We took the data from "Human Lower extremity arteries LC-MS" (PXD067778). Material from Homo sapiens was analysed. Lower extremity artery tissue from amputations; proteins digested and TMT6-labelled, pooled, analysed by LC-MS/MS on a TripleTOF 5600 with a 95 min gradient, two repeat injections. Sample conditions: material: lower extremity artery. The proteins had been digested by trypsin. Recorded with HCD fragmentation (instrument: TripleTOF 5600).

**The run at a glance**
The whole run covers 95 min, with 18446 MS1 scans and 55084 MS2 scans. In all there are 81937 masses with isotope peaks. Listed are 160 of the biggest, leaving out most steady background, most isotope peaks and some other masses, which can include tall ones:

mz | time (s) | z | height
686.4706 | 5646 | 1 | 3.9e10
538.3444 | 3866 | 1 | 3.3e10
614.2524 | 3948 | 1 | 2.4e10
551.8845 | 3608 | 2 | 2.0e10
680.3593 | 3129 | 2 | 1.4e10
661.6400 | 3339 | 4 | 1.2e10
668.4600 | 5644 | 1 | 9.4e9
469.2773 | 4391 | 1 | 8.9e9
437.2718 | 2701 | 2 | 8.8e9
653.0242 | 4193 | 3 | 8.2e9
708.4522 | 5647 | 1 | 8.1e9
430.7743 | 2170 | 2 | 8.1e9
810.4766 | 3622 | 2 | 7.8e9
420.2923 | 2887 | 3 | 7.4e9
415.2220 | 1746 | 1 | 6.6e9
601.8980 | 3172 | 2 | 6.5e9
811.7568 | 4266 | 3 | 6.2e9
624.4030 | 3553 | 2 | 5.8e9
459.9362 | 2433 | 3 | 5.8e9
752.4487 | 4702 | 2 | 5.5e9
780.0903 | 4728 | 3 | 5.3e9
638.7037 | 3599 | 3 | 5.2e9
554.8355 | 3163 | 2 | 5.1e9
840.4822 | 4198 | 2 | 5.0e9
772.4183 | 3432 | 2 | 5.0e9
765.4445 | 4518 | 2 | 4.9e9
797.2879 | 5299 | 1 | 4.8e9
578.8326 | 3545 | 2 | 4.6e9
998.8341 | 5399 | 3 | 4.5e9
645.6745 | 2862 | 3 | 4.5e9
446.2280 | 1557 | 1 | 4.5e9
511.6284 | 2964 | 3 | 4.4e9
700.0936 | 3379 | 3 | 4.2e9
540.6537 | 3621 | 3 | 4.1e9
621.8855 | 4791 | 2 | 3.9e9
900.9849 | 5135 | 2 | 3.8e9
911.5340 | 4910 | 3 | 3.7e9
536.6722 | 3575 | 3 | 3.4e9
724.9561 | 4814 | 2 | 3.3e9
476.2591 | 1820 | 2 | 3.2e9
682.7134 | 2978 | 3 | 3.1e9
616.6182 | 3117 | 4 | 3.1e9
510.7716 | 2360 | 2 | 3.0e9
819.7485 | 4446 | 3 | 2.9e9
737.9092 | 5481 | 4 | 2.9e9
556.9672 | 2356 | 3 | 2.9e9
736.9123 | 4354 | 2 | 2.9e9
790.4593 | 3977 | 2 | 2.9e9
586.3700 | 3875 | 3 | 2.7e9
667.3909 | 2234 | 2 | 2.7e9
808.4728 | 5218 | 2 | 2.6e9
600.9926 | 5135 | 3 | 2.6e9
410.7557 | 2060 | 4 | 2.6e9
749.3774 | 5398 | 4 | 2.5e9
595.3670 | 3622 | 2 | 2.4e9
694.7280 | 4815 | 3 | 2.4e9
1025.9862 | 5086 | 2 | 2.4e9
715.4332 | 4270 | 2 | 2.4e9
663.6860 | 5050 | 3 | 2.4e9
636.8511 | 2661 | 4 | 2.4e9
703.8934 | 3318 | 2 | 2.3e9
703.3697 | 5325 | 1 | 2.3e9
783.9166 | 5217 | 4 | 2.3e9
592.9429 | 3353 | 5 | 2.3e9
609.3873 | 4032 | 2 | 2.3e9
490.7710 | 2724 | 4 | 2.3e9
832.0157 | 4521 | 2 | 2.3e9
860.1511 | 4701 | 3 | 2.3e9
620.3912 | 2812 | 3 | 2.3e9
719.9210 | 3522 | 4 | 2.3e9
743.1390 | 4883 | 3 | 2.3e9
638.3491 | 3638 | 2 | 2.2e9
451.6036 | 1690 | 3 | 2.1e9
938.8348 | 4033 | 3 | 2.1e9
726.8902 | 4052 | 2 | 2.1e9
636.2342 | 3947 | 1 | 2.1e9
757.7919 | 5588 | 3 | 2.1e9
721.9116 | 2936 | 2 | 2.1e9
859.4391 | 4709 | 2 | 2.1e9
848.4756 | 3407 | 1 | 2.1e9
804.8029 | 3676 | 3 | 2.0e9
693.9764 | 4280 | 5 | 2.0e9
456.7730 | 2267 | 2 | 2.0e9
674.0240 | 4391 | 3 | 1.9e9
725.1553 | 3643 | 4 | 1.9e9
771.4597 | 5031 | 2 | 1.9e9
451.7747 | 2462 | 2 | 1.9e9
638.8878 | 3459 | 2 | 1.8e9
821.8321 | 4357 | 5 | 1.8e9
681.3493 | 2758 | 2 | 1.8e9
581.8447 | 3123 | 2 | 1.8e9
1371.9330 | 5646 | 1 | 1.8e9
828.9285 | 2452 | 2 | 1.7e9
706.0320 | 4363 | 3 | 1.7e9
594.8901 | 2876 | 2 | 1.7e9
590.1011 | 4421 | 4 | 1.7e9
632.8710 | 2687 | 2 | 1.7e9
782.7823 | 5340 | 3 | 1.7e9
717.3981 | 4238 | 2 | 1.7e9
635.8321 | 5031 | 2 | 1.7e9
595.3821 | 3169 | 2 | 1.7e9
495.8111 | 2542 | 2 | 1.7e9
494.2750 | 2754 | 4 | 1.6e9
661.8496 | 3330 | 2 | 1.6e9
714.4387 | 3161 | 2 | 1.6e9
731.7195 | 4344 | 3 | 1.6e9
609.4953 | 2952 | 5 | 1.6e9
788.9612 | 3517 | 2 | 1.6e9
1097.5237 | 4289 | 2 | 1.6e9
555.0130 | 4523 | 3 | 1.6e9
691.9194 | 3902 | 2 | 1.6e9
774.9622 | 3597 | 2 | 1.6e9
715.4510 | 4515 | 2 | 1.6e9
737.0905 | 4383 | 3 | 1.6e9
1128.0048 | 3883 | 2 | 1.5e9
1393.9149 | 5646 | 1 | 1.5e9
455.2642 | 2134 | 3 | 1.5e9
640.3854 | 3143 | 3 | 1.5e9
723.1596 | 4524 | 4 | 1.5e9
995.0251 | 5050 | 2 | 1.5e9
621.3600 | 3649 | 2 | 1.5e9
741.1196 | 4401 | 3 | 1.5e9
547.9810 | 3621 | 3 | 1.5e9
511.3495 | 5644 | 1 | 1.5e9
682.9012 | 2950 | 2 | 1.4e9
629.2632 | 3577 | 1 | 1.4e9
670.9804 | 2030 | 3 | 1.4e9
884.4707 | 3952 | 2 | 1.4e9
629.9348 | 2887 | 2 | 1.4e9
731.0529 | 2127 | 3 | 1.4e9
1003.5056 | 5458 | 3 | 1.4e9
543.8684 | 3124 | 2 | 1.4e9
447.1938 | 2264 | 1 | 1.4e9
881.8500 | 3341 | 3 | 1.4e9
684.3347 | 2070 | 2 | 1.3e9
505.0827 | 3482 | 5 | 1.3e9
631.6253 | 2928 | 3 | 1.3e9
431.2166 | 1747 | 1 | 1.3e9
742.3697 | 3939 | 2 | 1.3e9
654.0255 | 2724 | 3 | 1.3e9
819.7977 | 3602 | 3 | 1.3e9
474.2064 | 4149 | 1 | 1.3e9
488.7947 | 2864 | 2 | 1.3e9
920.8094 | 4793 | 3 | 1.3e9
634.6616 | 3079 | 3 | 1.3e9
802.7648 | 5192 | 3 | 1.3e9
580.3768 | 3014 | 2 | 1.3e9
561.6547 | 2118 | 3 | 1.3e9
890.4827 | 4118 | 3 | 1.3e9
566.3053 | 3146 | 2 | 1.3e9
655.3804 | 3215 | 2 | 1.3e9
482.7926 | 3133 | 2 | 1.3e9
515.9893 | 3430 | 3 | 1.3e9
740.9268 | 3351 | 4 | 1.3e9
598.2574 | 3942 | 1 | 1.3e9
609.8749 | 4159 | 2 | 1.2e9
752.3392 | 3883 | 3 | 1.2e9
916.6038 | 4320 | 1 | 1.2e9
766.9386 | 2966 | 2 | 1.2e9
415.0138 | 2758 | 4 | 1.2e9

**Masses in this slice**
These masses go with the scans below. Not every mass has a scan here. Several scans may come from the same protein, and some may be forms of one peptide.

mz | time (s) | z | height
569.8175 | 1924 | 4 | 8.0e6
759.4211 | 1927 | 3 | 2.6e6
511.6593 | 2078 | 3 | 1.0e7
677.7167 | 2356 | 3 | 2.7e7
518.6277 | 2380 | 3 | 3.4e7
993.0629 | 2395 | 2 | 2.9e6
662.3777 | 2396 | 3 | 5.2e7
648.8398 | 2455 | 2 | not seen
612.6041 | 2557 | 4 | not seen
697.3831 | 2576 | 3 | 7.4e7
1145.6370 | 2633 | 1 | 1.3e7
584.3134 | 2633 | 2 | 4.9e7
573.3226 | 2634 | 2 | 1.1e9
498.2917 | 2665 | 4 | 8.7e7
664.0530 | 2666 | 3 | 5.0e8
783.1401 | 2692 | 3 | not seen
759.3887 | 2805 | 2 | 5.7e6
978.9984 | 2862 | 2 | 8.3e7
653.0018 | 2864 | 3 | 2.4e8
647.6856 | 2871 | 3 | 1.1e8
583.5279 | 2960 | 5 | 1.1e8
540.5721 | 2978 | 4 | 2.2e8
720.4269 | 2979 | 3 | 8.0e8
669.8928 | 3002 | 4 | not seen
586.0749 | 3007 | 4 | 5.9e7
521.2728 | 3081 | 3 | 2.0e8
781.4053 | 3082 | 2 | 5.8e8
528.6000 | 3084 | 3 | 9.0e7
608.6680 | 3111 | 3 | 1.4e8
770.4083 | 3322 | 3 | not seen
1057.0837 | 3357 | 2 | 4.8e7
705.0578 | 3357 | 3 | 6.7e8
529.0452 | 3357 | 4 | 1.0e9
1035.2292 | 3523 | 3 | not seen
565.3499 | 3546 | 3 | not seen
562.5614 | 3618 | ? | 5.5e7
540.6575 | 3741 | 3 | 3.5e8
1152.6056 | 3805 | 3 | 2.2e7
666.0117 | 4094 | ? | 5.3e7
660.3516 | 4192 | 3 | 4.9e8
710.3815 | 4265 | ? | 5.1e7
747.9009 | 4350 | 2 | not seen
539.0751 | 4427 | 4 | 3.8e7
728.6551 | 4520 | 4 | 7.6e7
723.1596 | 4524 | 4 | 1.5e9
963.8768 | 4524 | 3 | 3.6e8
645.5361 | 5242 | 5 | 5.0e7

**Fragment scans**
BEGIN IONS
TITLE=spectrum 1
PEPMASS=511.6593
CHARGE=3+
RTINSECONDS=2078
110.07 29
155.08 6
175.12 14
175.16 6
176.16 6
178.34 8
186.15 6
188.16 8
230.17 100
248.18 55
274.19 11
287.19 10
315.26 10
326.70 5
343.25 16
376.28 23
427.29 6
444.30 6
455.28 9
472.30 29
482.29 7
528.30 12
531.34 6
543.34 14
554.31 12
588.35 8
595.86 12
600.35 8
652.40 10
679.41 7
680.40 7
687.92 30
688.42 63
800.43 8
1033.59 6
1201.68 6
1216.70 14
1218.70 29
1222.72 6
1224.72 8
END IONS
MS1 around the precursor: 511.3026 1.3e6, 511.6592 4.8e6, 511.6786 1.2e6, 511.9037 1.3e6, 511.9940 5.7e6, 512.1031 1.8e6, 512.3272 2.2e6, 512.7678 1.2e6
Peptide call: (+229.16)-LEQAEK(+229.16)K(+229.16)
Chance of being right: 0.99
Labelled peaks: [(230.17, "cleaved tag"), (315.26, "a(1)"), (343.25, "b(1)"), (376.28, "y(1)"), (444.30, "a(2)"), (472.30, "b(2)"), (531.34, "y(5)^2+"), (595.86, "y(6)^2+"), (600.35, "b(3)"), (800.43, "b(5)")]

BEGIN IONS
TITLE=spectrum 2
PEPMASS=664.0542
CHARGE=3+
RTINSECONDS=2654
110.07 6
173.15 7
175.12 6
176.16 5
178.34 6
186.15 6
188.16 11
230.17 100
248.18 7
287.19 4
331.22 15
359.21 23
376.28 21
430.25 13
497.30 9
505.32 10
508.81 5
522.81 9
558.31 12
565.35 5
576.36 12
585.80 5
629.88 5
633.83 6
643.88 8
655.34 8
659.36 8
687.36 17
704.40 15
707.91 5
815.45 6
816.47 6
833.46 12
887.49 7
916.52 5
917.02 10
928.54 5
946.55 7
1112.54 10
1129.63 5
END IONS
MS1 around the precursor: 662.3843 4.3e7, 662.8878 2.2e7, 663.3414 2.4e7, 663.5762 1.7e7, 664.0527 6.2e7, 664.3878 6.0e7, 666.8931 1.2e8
Peptide call: (+229.16)-EAQEK(+229.16)LEQAEK(+229.16)
Chance of being right: 0.99
Labelled peaks: [(230.17, "cleaved tag"), (331.22, "a(1)"), (359.21, "b(1)"), (376.28, "y(1)"), (430.25, "b(2)"), (505.32, "y(2)"), (522.81, "b(5)^2+"), (558.31, "b(3)"), (576.36, "y(3)"), (643.88, "b(7)^2+"), (659.36, "a(4)"), (687.36, "b(4)"), (707.91, "b(8)^2+"), (815.45, "y(5)-18"), (816.47, "y(10)^2+"), (833.46, "y(5)"), (928.54, "y(6)-18"), (946.55, "y(6)")]

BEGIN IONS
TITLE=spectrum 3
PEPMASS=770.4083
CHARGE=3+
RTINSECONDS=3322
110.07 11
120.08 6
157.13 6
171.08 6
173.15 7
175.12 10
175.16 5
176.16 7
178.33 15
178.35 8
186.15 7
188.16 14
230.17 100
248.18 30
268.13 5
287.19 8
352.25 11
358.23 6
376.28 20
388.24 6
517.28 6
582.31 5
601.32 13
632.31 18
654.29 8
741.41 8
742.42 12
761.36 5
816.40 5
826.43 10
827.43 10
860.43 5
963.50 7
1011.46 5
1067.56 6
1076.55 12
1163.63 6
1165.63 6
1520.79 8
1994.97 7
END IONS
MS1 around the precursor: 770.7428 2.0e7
Peptide call: (+229.16)-GTEDEVEK(+229.16)YSESVK(+229.16) plus a sodium ion in place of a proton (+21.982 Da), site not determined
Chance of being right: 0.90
Labelled peaks: [(230.17, "cleaved tag"), (287.19, "b(1)"), (376.28, "y(1)"), (388.24, "b(2)"), (517.28, "b(3)"), (632.31, "b(4)"), (761.36, "b(5)"), (860.43, "b(6)"), (963.50, "y(6)")]

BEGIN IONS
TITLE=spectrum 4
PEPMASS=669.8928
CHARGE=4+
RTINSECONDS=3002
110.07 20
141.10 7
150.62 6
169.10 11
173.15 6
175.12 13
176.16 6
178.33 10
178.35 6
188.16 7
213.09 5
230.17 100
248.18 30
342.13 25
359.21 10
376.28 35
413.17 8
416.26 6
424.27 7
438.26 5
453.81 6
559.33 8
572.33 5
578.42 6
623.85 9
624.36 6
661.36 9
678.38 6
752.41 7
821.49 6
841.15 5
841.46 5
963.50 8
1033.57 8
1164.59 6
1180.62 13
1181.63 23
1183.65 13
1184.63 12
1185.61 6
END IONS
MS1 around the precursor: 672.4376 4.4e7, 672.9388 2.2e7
Peptide call: (+229.16)-C(+57.02)K(+229.16)QLEEEQQALQK(+229.16)K(+229.16)
Chance of being right: 0.90
Labelled peaks: [(230.17, "cleaved tag"), (376.28, "y(1)"), (438.26, "b(3)^2+"), (559.33, "b(5)^2+"), (623.85, "b(6)^2+"), (752.41, "b(8)^2+")]

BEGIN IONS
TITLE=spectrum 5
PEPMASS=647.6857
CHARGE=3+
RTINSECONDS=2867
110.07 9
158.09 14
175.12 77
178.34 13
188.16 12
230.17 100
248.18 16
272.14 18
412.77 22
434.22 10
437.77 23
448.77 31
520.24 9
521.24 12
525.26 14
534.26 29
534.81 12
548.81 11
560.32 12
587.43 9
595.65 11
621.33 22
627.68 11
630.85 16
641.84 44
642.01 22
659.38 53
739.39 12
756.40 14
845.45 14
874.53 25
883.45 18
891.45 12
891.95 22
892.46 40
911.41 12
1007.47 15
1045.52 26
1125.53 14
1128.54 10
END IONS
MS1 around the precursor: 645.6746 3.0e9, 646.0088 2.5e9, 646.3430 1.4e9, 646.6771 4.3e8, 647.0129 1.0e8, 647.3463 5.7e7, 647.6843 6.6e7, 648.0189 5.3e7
Peptide call: (+229.16)-K(+229.16)ATDAEADVASLNR + a sodium ion in place of a proton (+21.982 Da) (site open)
Chance of being right: 0.40
Labelled peaks: [(158.09, "y(1)-17"), (175.12, "y(1)"), (230.17, "cleaved tag"), (272.14, "y(2)-17"), (437.77, "b(4)^2+"), (534.26, "y(10)^2+"), (548.81, "b(6)^2+"), (560.32, "y(5)"), (587.43, "b(1)"), (641.84, "b(8)^2+"), (642.01, "precursor-17^3+"), (659.38, "y(6)"), (756.40, "y(7)-18"), (845.45, "y(8)"), (874.53, "b(4)")]

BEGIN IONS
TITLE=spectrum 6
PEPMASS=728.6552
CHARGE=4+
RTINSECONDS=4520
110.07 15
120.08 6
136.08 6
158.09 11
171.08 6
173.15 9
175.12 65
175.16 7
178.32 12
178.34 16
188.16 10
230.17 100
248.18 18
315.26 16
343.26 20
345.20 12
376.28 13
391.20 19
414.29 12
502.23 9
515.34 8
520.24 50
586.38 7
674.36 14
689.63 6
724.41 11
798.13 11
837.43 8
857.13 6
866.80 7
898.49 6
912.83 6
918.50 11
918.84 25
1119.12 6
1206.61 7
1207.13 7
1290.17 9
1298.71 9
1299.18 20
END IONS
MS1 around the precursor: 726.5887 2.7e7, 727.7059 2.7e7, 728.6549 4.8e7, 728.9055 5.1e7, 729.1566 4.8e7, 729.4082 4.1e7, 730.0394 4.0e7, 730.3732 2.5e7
Peptide call: (+229.16)-LATALQK(+229.16)LEEAEK(+229.16)AADESER + a sodium ion in place of a proton (+21.982 Da) (site open)
Chance of being right: 0.40
Labelled peaks: [(158.09, "y(1)-17"), (175.12, "y(1)"), (230.17, "cleaved tag"), (315.26, "a(1)"), (343.26, "b(1)"), (391.20, "y(3)"), (414.29, "b(2)"), (502.23, "y(4)-18"), (515.34, "b(3)"), (520.24, "y(4)"), (586.38, "b(4)"), (724.41, "precursor-17^4+"), (798.13, "b(16)^3+"), (857.13, "y(19)^3+")]

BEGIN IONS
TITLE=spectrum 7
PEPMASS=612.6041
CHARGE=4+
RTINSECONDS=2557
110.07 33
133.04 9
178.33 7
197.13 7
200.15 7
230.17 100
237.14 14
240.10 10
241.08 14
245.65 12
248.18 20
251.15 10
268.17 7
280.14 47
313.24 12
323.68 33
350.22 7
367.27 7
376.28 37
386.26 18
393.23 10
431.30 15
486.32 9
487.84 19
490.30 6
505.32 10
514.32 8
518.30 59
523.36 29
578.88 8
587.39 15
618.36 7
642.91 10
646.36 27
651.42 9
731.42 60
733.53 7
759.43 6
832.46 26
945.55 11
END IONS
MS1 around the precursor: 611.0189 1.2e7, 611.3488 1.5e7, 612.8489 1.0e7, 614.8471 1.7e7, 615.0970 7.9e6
Peptide call: C(+57.02)K(+229.16)QLEEEQQALQK(+229.16)K(+229.16)
Chance of being right: 0.99
Labelled peaks: [(133.04, "a(1)"), (230.17, "cleaved tag"), (323.68, "b(3)^2+"), (367.27, "y(2)^2+"), (376.28, "y(1)"), (431.30, "y(3)^2+"), (487.84, "y(4)^2+"), (490.30, "a(2)"), (518.30, "b(2)"), (523.36, "y(5)^2+"), (578.88, "y(6)-17^2+"), (587.39, "y(6)^2+"), (618.36, "a(3)"), (642.91, "y(7)-17^2+"), (646.36, "b(3)"), (651.42, "y(7)^2+"), (733.53, "y(2)"), (759.43, "b(4)")]

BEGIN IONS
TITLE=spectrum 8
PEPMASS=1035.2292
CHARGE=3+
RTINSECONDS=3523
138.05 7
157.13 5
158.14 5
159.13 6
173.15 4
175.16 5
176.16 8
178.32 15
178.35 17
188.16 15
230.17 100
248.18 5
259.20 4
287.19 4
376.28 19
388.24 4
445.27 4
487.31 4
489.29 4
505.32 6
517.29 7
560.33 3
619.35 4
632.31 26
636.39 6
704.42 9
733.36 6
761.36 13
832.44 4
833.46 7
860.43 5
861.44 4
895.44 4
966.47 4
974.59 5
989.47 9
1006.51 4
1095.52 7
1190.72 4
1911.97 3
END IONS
Peptide call: (+229.16)-GTEDEVEK(+229.16)YSESVK(+229.16)EAQEK(+229.16) isolated at M+2
Chance of being right: 0.99
Labelled peaks: [(230.17, "cleaved tag"), (259.20, "a(1)"), (287.19, "b(1)"), (376.28, "y(1)"), (388.24, "b(2)"), (487.31, "y(2)-18"), (489.29, "a(3)"), (505.32, "y(2)"), (517.29, "b(3)"), (632.31, "b(4)"), (636.39, "y(7)-18^2+"), (704.42, "y(4)"), (733.36, "a(5)"), (761.36, "b(5)"), (833.46, "y(5)"), (860.43, "b(6)"), (989.47, "b(7)"), (1190.72, "y(6)"), (1911.97, "b(13)")]

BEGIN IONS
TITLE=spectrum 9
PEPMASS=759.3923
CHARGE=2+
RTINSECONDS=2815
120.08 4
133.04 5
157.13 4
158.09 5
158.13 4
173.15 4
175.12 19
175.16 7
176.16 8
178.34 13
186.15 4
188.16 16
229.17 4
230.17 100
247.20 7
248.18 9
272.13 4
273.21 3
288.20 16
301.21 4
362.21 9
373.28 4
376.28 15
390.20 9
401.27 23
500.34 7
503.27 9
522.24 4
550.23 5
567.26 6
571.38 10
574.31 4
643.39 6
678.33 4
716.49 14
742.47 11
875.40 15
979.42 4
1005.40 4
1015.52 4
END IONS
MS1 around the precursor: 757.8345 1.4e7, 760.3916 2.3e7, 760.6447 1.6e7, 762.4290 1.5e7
Peptide call: (+229.16)-ASDAEGDVAALNR
Chance of being right: 0.90
Labelled peaks: [(158.09, "y(1)-17"), (175.12, "y(1)"), (230.17, "cleaved tag"), (272.13, "y(2)-17"), (273.21, "a(1)"), (301.21, "b(1)"), (503.27, "b(3)"), (574.31, "b(4)"), (643.39, "y(6)"), (875.40, "b(7)"), (1015.52, "y(10)")]

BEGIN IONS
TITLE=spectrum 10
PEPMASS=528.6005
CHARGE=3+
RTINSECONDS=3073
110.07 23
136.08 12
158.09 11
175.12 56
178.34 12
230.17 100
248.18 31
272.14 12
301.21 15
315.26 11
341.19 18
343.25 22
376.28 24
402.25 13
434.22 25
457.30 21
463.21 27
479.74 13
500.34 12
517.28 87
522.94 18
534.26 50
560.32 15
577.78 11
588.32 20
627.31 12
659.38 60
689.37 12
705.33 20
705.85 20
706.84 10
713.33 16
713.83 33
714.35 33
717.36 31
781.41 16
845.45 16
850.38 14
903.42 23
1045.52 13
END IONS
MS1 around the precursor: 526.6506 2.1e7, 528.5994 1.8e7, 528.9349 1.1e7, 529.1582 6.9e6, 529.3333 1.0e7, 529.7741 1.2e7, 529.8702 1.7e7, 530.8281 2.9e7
Peptide call: (+229.16)-ATDAEADVASLNR + a sodium ion in place of a proton (+21.982 Da) (site open)
Chance of being right: 0.90
Labelled peaks: [(158.09, "y(1)-17"), (175.12, "y(1)"), (230.17, "cleaved tag"), (272.14, "y(2)-17"), (301.21, "b(1)"), (402.25, "b(2)"), (434.22, "y(8)^2+"), (517.28, "b(3)"), (534.26, "y(10)^2+"), (560.32, "y(5)"), (588.32, "b(4)"), (659.38, "y(6)"), (689.37, "a(5)"), (717.36, "b(5)")]

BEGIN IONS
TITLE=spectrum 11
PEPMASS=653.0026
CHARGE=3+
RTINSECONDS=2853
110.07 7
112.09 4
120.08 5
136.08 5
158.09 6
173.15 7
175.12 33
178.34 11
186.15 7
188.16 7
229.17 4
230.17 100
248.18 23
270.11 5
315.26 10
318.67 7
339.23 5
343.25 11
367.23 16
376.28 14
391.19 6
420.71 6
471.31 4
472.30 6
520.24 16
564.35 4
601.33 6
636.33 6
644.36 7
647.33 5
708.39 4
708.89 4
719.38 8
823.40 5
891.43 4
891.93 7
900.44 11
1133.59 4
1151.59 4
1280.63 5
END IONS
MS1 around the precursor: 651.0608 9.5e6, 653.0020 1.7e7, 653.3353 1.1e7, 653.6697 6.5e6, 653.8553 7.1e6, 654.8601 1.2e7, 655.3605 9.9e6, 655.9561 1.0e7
Peptide call: (+229.16)-LEEAEK(+229.16)AADESER with a sodium ion in place of a proton (+21.982 Da) (unlocalised)
Chance of being right: 0.90
Labelled peaks: [(112.09, "imm(R-17)"), (158.09, "y(1)-17"), (175.12, "y(1)"), (230.17, "cleaved tag"), (315.26, "a(1)"), (343.25, "b(1)"), (391.19, "y(3)"), (472.30, "b(2)"), (520.24, "y(4)"), (601.33, "b(3)"), (647.33, "precursor-17^3+"), (719.38, "b(9)^2+"), (823.40, "b(5)")]

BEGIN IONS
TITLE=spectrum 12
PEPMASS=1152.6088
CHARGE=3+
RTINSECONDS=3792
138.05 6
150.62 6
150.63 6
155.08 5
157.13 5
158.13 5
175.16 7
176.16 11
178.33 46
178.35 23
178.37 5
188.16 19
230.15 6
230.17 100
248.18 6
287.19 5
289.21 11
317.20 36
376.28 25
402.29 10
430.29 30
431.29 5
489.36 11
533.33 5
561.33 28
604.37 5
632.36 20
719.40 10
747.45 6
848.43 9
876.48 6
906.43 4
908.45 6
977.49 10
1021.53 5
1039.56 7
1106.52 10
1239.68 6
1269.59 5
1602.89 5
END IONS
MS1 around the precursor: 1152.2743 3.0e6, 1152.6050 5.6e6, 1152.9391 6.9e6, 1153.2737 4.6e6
Peptide call: (+229.16)-SLMASEEEYSTK(+229.16)EDK(+229.16)YEEEIK(+229.16) isolated at M+1
Chance of being right: 0.99
Labelled peaks: [(230.17, "cleaved tag"), (289.21, "a(1)"), (317.20, "b(1)"), (376.28, "y(1)"), (402.29, "a(2)"), (430.29, "b(2)"), (489.36, "y(2)"), (533.33, "a(3)"), (561.33, "b(3)"), (604.37, "a(4)"), (632.36, "b(4)"), (719.40, "b(5)"), (747.45, "y(4)"), (848.43, "b(6)"), (876.48, "y(5)"), (977.49, "b(7)"), (1021.53, "y(6)-18"), (1039.56, "y(6)"), (1106.52, "b(8)"), (1239.68, "y(14)^2+"), (1269.59, "b(9)")]

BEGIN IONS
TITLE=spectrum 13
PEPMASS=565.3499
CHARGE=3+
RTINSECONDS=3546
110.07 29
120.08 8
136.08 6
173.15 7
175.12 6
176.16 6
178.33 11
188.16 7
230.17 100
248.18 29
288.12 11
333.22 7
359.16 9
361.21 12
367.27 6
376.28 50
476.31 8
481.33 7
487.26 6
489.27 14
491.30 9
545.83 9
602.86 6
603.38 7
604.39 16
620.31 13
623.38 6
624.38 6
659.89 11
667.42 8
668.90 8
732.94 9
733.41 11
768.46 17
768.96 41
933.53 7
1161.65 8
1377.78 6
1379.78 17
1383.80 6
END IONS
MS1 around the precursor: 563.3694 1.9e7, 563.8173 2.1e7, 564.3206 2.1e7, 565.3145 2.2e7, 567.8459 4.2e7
Peptide call: (+229.16)-MQMLK(+229.16)LDK(+229.16)
Chance of being right: 0.99
Labelled peaks: [(230.17, "cleaved tag"), (333.22, "a(1)"), (361.21, "b(1)"), (376.28, "y(1)"), (481.33, "y(4)^2+"), (489.27, "b(2)"), (491.30, "y(2)"), (545.83, "b(5)^2+"), (604.39, "y(3)"), (620.31, "b(3)"), (659.89, "b(7)^2+"), (667.42, "y(7)^2+")]

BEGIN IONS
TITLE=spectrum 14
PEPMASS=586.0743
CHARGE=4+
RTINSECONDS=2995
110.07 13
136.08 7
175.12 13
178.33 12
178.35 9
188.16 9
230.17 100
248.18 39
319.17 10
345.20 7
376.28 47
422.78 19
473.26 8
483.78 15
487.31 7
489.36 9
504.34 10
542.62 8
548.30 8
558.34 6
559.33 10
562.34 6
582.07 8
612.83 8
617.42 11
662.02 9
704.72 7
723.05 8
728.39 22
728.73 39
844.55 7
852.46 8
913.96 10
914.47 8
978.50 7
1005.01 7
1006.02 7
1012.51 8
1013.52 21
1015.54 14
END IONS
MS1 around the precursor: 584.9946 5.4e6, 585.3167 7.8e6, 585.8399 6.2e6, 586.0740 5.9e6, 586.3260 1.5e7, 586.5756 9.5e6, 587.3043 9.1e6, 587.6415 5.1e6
Peptide call: (+229.16)-C(+57.02)K(+229.16)QLEEEQQALQK(+229.16) with a sodium ion in place of a proton (+21.982 Da); the site is not settled
Chance of being right: 0.40
Labelled peaks: [(230.17, "cleaved tag"), (376.28, "y(1)"), (487.31, "y(2)-17"), (504.34, "y(2)"), (548.30, "y(7)^2+"), (559.33, "b(5)^2+"), (612.83, "y(8)^2+"), (617.42, "y(3)")]

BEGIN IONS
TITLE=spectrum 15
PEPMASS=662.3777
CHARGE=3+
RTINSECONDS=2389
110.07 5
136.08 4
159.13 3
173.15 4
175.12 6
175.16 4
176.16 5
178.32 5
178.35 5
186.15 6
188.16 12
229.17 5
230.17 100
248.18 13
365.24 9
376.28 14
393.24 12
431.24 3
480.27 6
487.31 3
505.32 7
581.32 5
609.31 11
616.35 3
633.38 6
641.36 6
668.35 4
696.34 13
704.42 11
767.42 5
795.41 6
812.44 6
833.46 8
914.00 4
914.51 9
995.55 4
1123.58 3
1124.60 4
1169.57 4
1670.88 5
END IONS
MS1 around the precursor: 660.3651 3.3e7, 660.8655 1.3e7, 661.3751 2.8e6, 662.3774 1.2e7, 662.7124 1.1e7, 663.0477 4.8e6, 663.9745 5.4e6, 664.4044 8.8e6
Peptide call: (+229.16)-YSESVK(+229.16)EAQEK(+229.16)
Chance of being right: 0.99
Labelled peaks: [(136.08, "imm(Y)"), (230.17, "cleaved tag"), (365.24, "a(1)"), (376.28, "y(1)"), (393.24, "b(1)"), (480.27, "b(2)"), (487.31, "y(2)-18"), (505.32, "y(2)"), (581.32, "a(3)"), (609.31, "b(3)"), (616.35, "y(3)-17"), (633.38, "y(3)"), (641.36, "b(7)^2+"), (696.34, "b(4)"), (704.42, "y(4)"), (767.42, "a(5)"), (795.41, "b(5)"), (833.46, "y(5)")]

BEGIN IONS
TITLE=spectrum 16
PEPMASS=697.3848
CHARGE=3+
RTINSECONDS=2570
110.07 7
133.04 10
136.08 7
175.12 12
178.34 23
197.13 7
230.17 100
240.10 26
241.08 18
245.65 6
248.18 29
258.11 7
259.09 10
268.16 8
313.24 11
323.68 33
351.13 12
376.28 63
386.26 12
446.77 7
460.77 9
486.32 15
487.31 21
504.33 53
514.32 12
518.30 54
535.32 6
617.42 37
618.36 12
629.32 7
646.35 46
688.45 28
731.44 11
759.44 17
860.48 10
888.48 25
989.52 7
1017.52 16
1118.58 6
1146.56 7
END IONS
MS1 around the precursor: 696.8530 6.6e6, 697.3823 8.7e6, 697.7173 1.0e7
Against scan 7, the neutral mass is about 357.25 Da lighter. Shared peaks include scan 7's b(2), b(3), b(3)^2+, b(4) and y(1).
Peptide call: C(+57.02)K(+229.16)QLEEEQQALQK(+229.16)
Chance of being right: 0.99
Labelled peaks: [(133.04, "a(1)"), (230.17, "cleaved tag"), (240.10, "int(EQ-18)"), (241.08, "int(EE-18)"), (258.11, "int(EQ)"), (259.09, "int(EE)"), (323.68, "b(3)^2+"), (376.28, "y(1)"), (486.32, "y(2)-18"), (487.31, "y(2)-17"), (504.33, "y(2)"), (518.30, "b(2)"), (617.42, "y(3)"), (618.36, "a(3)"), (629.32, "b(3)-17"), (646.35, "b(3)"), (688.45, "y(4)"), (731.44, "a(4)"), (759.44, "b(4)"), (860.48, "a(5)"), (888.48, "b(5)"), (1017.52, "b(6)"), (1118.58, "a(7)"), (1146.56, "b(7)")]

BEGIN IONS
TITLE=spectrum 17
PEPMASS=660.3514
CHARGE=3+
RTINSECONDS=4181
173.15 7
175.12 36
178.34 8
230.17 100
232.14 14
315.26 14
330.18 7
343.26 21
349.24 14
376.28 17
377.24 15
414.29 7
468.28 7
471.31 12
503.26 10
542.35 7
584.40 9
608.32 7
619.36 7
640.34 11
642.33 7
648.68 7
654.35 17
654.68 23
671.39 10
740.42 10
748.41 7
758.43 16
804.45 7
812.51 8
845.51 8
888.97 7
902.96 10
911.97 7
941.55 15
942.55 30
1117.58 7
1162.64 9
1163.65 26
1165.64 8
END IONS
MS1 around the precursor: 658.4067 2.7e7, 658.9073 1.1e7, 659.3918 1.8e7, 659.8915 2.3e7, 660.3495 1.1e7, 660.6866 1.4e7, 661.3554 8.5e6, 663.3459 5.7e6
Peptide call: (+229.16)-IQLVEEELDRAQER, carrying a sodium ion in place of a proton (+21.982 Da) at an undetermined site
Chance of being right: 0.90
Labelled peaks: [(175.12, "y(1)"), (230.17, "cleaved tag"), (315.26, "a(1)"), (330.18, "y(5)^2+"), (343.26, "b(1)"), (471.31, "b(2)"), (503.26, "y(4)"), (584.40, "b(3)"), (642.33, "y(5)-17"), (654.35, "precursor-18^3+"), (654.68, "precursor-17^3+"), (812.51, "b(5)")]

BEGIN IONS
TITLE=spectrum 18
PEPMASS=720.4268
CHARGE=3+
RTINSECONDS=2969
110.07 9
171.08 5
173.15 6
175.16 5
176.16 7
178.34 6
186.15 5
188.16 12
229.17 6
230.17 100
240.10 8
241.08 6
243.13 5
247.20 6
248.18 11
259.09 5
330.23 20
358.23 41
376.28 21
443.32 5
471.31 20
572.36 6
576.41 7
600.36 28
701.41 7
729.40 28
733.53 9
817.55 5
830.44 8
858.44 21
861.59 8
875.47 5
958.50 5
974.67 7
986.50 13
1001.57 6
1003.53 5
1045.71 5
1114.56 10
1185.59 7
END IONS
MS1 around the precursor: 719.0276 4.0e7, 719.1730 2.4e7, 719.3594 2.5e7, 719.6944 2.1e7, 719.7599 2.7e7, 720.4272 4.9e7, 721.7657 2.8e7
Relative to scan 7, this peptide measures about 288.13 Da lighter. Shared peaks include that scan's y(1) and y(2). Shifted by that mass: that scan's b(3) to 358.23 (b(1) here), b(4) to 471.31 (b(2) here).
Peptide call: (+229.16)-QLEEEQQALQK(+229.16)K(+229.16)
Chance of being right: 0.99
Labelled peaks: [(230.17, "cleaved tag"), (241.08, "int(EE-18)"), (243.13, "int(LE)"), (259.09, "int(EE)"), (330.23, "a(1)"), (358.23, "b(1)"), (376.28, "y(1)"), (443.32, "a(2)"), (471.31, "b(2)"), (572.36, "a(3)"), (600.36, "b(3)"), (701.41, "a(4)"), (729.40, "b(4)"), (733.53, "y(2)"), (830.44, "a(5)"), (858.44, "b(5)"), (861.59, "y(3)"), (958.50, "a(6)"), (974.67, "y(4)"), (986.50, "b(6)"), (1045.71, "y(5)"), (1114.56, "b(7)"), (1185.59, "b(8)")]

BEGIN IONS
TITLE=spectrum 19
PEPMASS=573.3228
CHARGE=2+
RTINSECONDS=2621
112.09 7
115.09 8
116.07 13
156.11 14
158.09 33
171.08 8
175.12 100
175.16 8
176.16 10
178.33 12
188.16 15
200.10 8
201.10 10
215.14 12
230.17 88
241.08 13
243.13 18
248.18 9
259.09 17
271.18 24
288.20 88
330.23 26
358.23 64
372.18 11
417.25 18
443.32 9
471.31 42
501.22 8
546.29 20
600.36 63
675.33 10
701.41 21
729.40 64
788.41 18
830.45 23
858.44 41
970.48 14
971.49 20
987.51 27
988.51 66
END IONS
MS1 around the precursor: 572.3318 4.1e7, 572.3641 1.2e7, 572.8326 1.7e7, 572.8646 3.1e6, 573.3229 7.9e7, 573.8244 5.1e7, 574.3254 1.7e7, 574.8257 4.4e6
Peptide call: (+229.16)-QLEEELR
Chance of being right: 0.99
Labelled peaks: [(112.09, "imm(R-17)"), (158.09, "y(1)-17"), (175.12, "y(1)"), (215.14, "int(LE-28)"), (230.17, "cleaved tag"), (241.08, "int(EE-18)"), (243.13, "int(LE)"), (259.09, "int(EE)"), (271.18, "y(2)-17"), (288.20, "y(2)"), (330.23, "a(1)"), (358.23, "b(1)"), (372.18, "int(LEE)"), (417.25, "y(3)"), (443.32, "a(2)"), (471.31, "b(2)"), (501.22, "int(LEEE)"), (546.29, "y(4)"), (600.36, "b(3)"), (675.33, "y(5)"), (701.41, "a(4)"), (729.40, "b(4)"), (788.41, "y(6)"), (830.45, "a(5)"), (858.44, "b(5)")]

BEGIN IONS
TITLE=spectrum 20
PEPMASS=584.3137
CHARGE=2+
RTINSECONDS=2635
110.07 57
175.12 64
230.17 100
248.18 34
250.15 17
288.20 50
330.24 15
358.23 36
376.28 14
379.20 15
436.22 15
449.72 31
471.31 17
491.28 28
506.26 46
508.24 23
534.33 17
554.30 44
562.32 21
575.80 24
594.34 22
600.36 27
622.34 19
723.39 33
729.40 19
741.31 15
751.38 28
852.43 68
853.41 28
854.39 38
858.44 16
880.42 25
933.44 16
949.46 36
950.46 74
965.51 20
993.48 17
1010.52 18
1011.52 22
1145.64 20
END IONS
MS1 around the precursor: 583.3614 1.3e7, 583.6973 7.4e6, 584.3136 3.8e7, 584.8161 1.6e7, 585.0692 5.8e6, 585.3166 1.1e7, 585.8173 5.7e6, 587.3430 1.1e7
Compared with scan 19, the neutral mass is about 21.98 Da heavier. The peaks in common include scan 19's b(1), b(2), y(1) and y(2). Shifted by that mass: scan 19's b(3) to 622.34, b(4) to 751.38, b(5) to 880.42.
Peptide call: (+229.16)-QLEEELR with a sodium ion in place of a proton (+21.982 Da); the site is not settled
Chance of being right: 0.90
Labelled peaks: [(175.12, "y(1)"), (230.17, "cleaved tag"), (288.20, "y(2)"), (330.24, "a(1)"), (358.23, "b(1)"), (471.31, "b(2)"), (575.80, "precursor-17^2+"), (594.34, "a(3)"), (622.34, "b(3)"), (723.39, "a(4)"), (751.38, "b(4)"), (852.43, "a(5)"), (880.42, "b(5)")]

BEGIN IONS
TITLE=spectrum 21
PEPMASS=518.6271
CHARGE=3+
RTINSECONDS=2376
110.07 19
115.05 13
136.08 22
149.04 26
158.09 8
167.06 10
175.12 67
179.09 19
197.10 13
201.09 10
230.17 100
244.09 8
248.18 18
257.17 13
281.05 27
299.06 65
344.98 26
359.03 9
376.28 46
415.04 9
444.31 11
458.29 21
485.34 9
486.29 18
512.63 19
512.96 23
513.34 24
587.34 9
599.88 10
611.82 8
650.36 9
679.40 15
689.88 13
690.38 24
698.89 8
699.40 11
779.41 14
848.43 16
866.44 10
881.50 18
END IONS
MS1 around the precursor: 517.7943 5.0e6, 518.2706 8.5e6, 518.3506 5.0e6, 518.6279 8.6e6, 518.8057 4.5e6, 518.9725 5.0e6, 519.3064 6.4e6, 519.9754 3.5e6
Peptide call: unidentified

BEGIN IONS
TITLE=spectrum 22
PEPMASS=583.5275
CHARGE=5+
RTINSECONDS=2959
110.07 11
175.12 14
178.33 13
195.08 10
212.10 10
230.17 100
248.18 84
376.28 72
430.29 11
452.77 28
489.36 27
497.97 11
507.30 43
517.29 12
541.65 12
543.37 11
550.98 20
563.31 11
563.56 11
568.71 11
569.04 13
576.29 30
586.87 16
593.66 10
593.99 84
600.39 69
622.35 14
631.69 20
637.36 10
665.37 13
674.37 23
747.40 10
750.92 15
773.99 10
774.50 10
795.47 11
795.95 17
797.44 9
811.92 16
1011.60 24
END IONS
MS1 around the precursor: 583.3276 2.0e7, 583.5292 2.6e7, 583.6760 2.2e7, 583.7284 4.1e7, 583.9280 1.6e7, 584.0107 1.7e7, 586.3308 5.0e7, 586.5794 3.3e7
Peptide call: (+229.16)-AMK(+229.16)DEEK(+229.16)MELQEM(+15.99)QLK(+229.16)
Chance of being right: 0.35
Competing matches: (+229.16)-AMK(+229.16)DEEK(+229.16)MEIQEM(+15.99)QLK(+229.16) 0.35; (+229.16)-AMK(+229.16)DEEK(+229.16)M(+15.99)ELQEMQLK(+229.16) 0.30
Labelled peaks for the first candidate: [(230.17, "cleaved tag"), (376.28, "y(1)"), (452.77, "b(4)^2+"), (489.36, "y(2)"), (507.30, "b(7)^3+"), (517.29, "b(5)^2+"), (550.98, "b(8)^3+"), (593.99, "b(9)^3+"), (600.39, "y(3)-17"), (631.69, "b(10)^3+"), (674.37, "b(11)^3+")]

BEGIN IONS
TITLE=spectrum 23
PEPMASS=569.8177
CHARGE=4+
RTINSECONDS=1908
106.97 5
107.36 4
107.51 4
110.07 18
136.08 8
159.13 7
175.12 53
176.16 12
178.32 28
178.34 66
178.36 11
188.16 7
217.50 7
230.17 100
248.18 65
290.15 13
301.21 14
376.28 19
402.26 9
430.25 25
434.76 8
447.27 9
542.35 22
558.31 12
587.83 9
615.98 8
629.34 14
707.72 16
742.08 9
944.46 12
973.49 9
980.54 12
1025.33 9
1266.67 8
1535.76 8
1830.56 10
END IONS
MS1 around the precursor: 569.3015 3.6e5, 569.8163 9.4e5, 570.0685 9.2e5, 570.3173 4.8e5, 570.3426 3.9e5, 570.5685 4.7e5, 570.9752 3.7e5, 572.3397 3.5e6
Peptide call: (+229.16)-AEQAEADK(+229.16)K(+229.16)QAEDR
Chance of being right: 0.99
Labelled peaks: [(175.12, "y(1)"), (230.17, "cleaved tag"), (290.15, "y(2)"), (301.21, "b(1)"), (402.26, "a(2)"), (430.25, "b(2)"), (558.31, "b(3)"), (629.34, "b(4)"), (944.46, "b(7)")]

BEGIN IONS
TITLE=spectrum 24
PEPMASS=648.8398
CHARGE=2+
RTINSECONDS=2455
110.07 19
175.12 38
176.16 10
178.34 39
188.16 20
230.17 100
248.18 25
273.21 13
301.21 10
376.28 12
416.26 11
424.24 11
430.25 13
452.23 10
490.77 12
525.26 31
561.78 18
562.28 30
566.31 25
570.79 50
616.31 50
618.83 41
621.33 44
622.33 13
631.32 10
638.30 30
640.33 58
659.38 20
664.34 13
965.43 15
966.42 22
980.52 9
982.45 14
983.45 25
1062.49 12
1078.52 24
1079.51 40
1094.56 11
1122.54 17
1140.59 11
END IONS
Peptide call: (+229.16)-AEADVASLNR + a sodium ion in place of a proton (+21.982 Da) (site open)
Chance of being right: 0.40
Labelled peaks: [(175.12, "y(1)"), (230.17, "cleaved tag"), (273.21, "a(1)"), (301.21, "b(1)"), (430.25, "b(2)"), (638.30, "b(4)"), (640.33, "precursor-17^2+"), (659.38, "y(6)")]

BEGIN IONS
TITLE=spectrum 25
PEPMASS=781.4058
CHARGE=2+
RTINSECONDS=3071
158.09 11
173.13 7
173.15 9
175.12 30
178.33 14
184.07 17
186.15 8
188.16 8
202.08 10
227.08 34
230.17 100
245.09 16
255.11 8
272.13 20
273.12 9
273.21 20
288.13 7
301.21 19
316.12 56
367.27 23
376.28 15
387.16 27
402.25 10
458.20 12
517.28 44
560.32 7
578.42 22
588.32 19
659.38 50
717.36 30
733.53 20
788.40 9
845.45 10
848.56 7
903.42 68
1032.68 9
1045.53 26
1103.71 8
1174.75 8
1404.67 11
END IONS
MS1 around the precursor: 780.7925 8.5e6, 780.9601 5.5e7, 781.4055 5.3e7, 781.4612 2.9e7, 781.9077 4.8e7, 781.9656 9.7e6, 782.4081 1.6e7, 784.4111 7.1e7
Relative to scan 10, this peptide measures about 21.98 Da lighter. Recurring here: scan 10's b(1), b(2), b(3), b(4), b(5), y(1), y(5) and y(6).
Peptide call: (+229.16)-ATDAEADVASLNR
Chance of being right: 0.99
Labelled peaks: [(158.09, "y(1)-17"), (175.12, "y(1)"), (230.17, "cleaved tag"), (272.13, "y(2)-17"), (273.21, "a(1)"), (301.21, "b(1)"), (402.25, "b(2)"), (517.28, "b(3)"), (560.32, "y(5)"), (588.32, "b(4)"), (659.38, "y(6)"), (717.36, "b(5)"), (788.40, "b(6)"), (845.45, "y(8)"), (903.42, "b(7)"), (1045.53, "y(10)")]

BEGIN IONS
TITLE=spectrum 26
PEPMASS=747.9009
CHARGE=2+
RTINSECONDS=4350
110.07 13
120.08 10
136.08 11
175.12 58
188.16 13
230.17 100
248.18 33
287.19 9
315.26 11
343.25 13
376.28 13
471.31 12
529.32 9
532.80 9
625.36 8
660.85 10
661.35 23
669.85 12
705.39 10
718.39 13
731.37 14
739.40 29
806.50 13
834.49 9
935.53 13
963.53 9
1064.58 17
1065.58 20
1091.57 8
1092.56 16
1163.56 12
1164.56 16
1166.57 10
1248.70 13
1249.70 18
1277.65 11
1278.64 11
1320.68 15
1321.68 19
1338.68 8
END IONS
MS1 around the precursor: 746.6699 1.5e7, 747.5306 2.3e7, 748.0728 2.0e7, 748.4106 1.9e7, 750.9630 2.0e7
Compared with scan 17, the neutral mass is about 484.25 Da lighter. Recurring here: scan 17's b(1), b(2) and y(1).
Peptide call: (+229.16)-IQLVEEELDR, carrying a sodium ion in place of a proton (+21.982 Da) at an undetermined site
Chance of being right: 0.90
Labelled peaks: [(175.12, "y(1)"), (230.17, "cleaved tag"), (315.26, "a(1)"), (343.25, "b(1)"), (471.31, "b(2)"), (739.40, "precursor-17^2+"), (806.50, "a(5)"), (834.49, "b(5)"), (935.53, "a(6)"), (963.53, "b(6)"), (1064.58, "a(7)"), (1065.58, "a(7) M+1"), (1092.56, "b(7)"), (1320.68, "b(9)"), (1321.68, "b(9) M+1")]

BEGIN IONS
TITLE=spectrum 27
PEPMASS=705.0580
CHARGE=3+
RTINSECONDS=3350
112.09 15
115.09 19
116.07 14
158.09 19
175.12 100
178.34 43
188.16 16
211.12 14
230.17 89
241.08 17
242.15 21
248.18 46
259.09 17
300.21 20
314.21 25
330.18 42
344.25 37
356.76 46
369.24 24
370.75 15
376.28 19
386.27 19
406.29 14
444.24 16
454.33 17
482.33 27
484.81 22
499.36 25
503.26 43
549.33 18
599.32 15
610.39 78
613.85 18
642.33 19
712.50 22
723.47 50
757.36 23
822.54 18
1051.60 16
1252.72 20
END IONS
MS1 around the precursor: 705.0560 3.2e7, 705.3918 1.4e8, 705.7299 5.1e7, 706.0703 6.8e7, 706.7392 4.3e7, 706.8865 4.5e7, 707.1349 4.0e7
Against scan 17, the neutral mass is about 134.12 Da heavier. Shared peaks include that scan's y(1), y(4) and y(5)^2+.
Peptide call: (+229.16)-RIQLVEEELDRAQER
Chance of being right: 0.99
Labelled peaks: [(112.09, "imm(R-17)"), (158.09, "y(1)-17"), (175.12, "y(1)"), (230.17, "cleaved tag"), (241.08, "int(EE-18)"), (242.15, "int(IQ)"), (259.09, "int(EE)"), (314.21, "b(3)^2+"), (330.18, "y(5)^2+"), (370.75, "b(4)^2+"), (386.27, "b(1)"), (444.24, "y(7)^2+"), (482.33, "b(2)-17"), (484.81, "b(6)^2+"), (499.36, "b(2)"), (503.26, "y(4)"), (549.33, "b(7)^2+"), (610.39, "b(3)-17"), (613.85, "b(8)^2+"), (642.33, "y(5)-17"), (723.47, "b(4)-17"), (757.36, "y(6)-17"), (822.54, "b(5)-17")]

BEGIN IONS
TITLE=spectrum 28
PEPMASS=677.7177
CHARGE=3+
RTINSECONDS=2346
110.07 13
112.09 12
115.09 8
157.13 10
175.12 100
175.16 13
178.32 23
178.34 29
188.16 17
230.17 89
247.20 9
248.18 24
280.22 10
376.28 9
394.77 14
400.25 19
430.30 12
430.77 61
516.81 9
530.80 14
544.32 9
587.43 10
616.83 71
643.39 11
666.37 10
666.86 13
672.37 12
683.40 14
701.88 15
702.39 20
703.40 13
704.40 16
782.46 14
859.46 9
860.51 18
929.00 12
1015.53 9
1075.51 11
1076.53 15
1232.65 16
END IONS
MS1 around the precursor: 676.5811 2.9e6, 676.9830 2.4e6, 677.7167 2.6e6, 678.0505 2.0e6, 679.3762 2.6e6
Peptide call: (+229.16)-K(+229.16)ASDAEGDVAALNRR
Chance of being right: 0.99
Labelled peaks: [(112.09, "imm(R-17)"), (175.12, "y(1)"), (230.17, "cleaved tag"), (400.25, "y(7)^2+"), (430.77, "b(4)^2+"), (530.80, "b(6)^2+"), (587.43, "b(1)"), (616.83, "b(8)^2+"), (666.37, "b(9)^2+"), (666.86, "b(9)^2+ M+1"), (683.40, "y(6)-17"), (701.88, "b(10)^2+"), (702.39, "b(10)^2+ M+1"), (782.46, "y(7)-17"), (1232.65, "b(8)")]

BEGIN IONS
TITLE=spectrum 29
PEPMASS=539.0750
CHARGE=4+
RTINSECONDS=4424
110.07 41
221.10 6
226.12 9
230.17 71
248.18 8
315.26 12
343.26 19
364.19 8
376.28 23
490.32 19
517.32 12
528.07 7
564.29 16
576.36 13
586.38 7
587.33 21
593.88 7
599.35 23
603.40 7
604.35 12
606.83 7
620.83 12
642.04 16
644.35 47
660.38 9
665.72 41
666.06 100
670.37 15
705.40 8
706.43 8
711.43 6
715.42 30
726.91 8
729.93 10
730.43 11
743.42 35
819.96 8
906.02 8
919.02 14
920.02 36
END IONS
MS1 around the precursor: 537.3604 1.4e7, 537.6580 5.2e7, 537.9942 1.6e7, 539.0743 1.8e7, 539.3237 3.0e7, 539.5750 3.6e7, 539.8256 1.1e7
Peptide call: unassigned

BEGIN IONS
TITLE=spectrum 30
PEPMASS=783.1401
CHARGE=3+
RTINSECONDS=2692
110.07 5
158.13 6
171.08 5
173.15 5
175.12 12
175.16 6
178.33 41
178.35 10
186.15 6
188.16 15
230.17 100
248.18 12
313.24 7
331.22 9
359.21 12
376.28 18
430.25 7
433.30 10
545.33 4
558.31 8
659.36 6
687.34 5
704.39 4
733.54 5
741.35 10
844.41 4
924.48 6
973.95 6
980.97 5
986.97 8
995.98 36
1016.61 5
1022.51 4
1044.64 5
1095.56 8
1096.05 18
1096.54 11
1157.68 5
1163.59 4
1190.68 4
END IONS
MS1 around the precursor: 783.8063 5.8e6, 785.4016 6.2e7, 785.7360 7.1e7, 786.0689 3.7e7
Relative to scan 2, the neutral mass is about 357.26 Da heavier. The peaks in common include that scan's b(1), b(2), b(3) and y(1).
Peptide call: (+229.16)-EAQEK(+229.16)LEQAEK(+229.16)K(+229.16)
Chance of being right: 0.99
Labelled peaks: [(230.17, "cleaved tag"), (331.22, "a(1)"), (359.21, "b(1)"), (376.28, "y(1)"), (430.25, "b(2)"), (558.31, "b(3)"), (659.36, "a(4)"), (687.34, "b(4)"), (733.54, "y(2)"), (1044.64, "y(5)-17"), (1157.68, "b(6)")]

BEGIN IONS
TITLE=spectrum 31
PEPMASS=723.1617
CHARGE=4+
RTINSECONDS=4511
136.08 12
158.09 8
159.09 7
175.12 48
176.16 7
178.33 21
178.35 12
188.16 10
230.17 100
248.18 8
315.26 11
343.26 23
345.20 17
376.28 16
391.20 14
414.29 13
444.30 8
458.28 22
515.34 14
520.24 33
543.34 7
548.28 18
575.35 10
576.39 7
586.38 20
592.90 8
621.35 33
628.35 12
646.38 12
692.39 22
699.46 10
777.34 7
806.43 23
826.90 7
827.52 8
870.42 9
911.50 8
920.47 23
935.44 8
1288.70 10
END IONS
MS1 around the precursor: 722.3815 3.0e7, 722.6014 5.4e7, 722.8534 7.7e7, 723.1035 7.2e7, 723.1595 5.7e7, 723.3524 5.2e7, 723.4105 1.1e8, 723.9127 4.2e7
Relative to scan 11, this peptide measures about 932.63 Da heavier. The peaks in common include that scan's b(1), y(1), y(3) and y(4).
Peptide call: (+229.16)-LATALQK(+229.16)LEEAEK(+229.16)AADESER
Chance of being right: 0.99
Labelled peaks: [(158.09, "y(1)-17"), (175.12, "y(1)"), (230.17, "cleaved tag"), (315.26, "a(1)"), (343.26, "b(1)"), (391.20, "y(3)"), (414.29, "b(2)"), (515.34, "b(3)"), (520.24, "y(4)"), (586.38, "b(4)"), (592.90, "b(7)^2+"), (699.46, "b(5)"), (777.34, "y(7)"), (827.52, "b(6)")]

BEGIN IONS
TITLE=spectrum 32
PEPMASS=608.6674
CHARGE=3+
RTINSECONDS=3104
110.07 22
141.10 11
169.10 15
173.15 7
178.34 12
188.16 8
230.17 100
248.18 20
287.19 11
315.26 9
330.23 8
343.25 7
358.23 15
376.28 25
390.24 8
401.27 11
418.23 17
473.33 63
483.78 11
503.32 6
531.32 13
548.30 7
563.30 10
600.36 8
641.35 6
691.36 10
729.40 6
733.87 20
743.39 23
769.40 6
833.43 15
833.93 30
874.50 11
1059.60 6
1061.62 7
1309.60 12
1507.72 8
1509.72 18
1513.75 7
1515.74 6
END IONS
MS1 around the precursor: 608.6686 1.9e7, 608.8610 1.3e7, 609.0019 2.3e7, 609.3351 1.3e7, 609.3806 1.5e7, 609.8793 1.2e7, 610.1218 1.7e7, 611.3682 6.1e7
Peptide call: (+229.16)-QLEEEQQALQK(+229.16) and a sodium ion in place of a proton (+21.982 Da), position not fixed by the fragments
Chance of being right: 0.40
Labelled peaks: [(230.17, "cleaved tag"), (330.23, "a(1)"), (358.23, "b(1)"), (376.28, "y(1)"), (548.30, "y(7)^2+"), (600.36, "b(3)"), (729.40, "b(4)")]

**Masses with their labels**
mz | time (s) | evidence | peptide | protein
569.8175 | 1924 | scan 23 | (+229.16)-AEQAEADK(+229.16)K(+229.16)QAEDR | TPM2
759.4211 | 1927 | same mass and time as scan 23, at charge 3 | (+229.16)-AEQAEADK(+229.16)K(+229.16)QAEDR | TPM2
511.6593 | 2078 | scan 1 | (+229.16)-LEQAEK(+229.16)K(+229.16) | TPM2
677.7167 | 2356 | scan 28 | (+229.16)-K(+229.16)ASDAEGDVAALNRR | a variant or close relative of TPM2
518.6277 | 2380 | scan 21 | unassigned | -
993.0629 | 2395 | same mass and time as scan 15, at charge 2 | (+229.16)-YSESVK(+229.16)EAQEK(+229.16) | TPM2
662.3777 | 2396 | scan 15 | (+229.16)-YSESVK(+229.16)EAQEK(+229.16) | TPM2
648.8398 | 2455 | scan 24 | (+229.16)-AEADVASLNR with a sodium ion in place of a proton (+21.982 Da) (unlocalised) (only a guess) | TPM2 (or a close relative), if the peptide is right
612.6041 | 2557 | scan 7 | C(+57.02)K(+229.16)QLEEEQQALQK(+229.16)K(+229.16) | TPM2
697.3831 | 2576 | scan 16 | C(+57.02)K(+229.16)QLEEEQQALQK(+229.16) | TPM2
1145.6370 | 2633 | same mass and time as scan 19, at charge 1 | (+229.16)-QLEEELR | a variant or close relative of TPM2
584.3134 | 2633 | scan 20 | (+229.16)-QLEEELR plus a sodium ion in place of a proton (+21.982 Da), site not determined | a variant or close relative of TPM2
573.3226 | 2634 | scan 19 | (+229.16)-QLEEELR | a variant or close relative of TPM2
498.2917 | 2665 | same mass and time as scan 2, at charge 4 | (+229.16)-EAQEK(+229.16)LEQAEK(+229.16) | TPM2
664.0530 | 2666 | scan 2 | (+229.16)-EAQEK(+229.16)LEQAEK(+229.16) | TPM2
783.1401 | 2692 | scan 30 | (+229.16)-EAQEK(+229.16)LEQAEK(+229.16)K(+229.16) | TPM2
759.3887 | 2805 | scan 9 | (+229.16)-ASDAEGDVAALNR | a variant or close relative of TPM2
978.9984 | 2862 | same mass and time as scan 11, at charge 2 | (+229.16)-LEEAEK(+229.16)AADESER + a sodium ion in place of a proton (+21.982 Da) (site open) | TPM2 (or a close relative)
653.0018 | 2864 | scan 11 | (+229.16)-LEEAEK(+229.16)AADESER plus a sodium ion in place of a proton (+21.982 Da), site not determined | TPM2 (or a close relative)
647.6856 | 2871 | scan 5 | (+229.16)-K(+229.16)ATDAEADVASLNR, carrying a sodium ion in place of a proton (+21.982 Da) at an undetermined site (only a guess) | TPM2 (or a close relative), if the peptide is right
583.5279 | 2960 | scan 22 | (+229.16)-AMK(+229.16)DEEK(+229.16)MELQEM(+15.99)QLK(+229.16) (site uncertain) | TPM2 (or a close relative)
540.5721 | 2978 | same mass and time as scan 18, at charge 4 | (+229.16)-QLEEEQQALQK(+229.16)K(+229.16) | TPM2
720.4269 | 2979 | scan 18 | (+229.16)-QLEEEQQALQK(+229.16)K(+229.16) | TPM2
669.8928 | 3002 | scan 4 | (+229.16)-C(+57.02)K(+229.16)QLEEEQQALQK(+229.16)K(+229.16) | TPM2
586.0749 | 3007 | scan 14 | (+229.16)-C(+57.02)K(+229.16)QLEEEQQALQK(+229.16), carrying a sodium ion in place of a proton (+21.982 Da) at an undetermined site (only a guess) | TPM2, if the peptide is right
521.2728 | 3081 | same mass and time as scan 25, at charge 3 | (+229.16)-ATDAEADVASLNR | TPM2 (or a close relative)
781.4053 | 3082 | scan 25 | (+229.16)-ATDAEADVASLNR | TPM2 (or a close relative)
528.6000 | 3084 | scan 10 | (+229.16)-ATDAEADVASLNR + a sodium ion in place of a proton (+21.982 Da) (site open) | TPM2 (or a close relative)
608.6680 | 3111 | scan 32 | (+229.16)-QLEEEQQALQK(+229.16) plus a sodium ion in place of a proton (+21.982 Da), site not determined (only a guess) | TPM2, if the peptide is right
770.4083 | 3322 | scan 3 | (+229.16)-GTEDEVEK(+229.16)YSESVK(+229.16) plus a sodium ion in place of a proton (+21.982 Da), site not determined | TPM2
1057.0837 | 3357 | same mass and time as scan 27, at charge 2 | (+229.16)-RIQLVEEELDRAQER | TPM2 (or a close relative)
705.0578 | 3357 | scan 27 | (+229.16)-RIQLVEEELDRAQER | TPM2 (or a close relative)
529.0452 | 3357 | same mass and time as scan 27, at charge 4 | (+229.16)-RIQLVEEELDRAQER | TPM2 (or a close relative)
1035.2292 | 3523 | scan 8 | (+229.16)-GTEDEVEK(+229.16)YSESVK(+229.16)EAQEK(+229.16) isolated at M+2 | TPM2
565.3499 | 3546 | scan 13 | (+229.16)-MQMLK(+229.16)LDK(+229.16) | TPM2 (or a close relative)
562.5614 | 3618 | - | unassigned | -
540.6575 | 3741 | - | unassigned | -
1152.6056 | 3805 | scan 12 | (+229.16)-SLMASEEEYSTK(+229.16)EDK(+229.16)YEEEIK(+229.16) isolated at M+1 | a variant or close relative of TPM2
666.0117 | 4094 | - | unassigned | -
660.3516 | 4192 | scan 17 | (+229.16)-IQLVEEELDRAQER and a sodium ion in place of a proton (+21.982 Da), position not fixed by the fragments | TPM2 (or a close relative)
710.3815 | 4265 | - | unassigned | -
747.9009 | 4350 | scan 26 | (+229.16)-IQLVEEELDR with a sodium ion in place of a proton (+21.982 Da); the site is not settled | TPM2 (or a close relative)
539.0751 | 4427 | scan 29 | unassigned | -
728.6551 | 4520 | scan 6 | (+229.16)-LATALQK(+229.16)LEEAEK(+229.16)AADESER + a sodium ion in place of a proton (+21.982 Da) (site open) (only a guess) | TPM2 (or a close relative), if the peptide is right
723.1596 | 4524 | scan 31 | (+229.16)-LATALQK(+229.16)LEEAEK(+229.16)AADESER | TPM2 (or a close relative)
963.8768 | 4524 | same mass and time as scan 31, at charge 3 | (+229.16)-LATALQK(+229.16)LEEAEK(+229.16)AADESER | TPM2 (or a close relative)
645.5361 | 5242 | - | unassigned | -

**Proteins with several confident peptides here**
- Scans 1, 2, 3, 4, 7, 8, 9, 10, 11, 12, 13, 15, 16, 17, 18, 19, 20, 22, 23, 25, 26, 27, 28, 30 and 31: 22 peptides of Tropomyosin beta chain (TPM2, P07951) or of its close relatives. Scans 5, 6, 14, 24 and 32 may belong here too.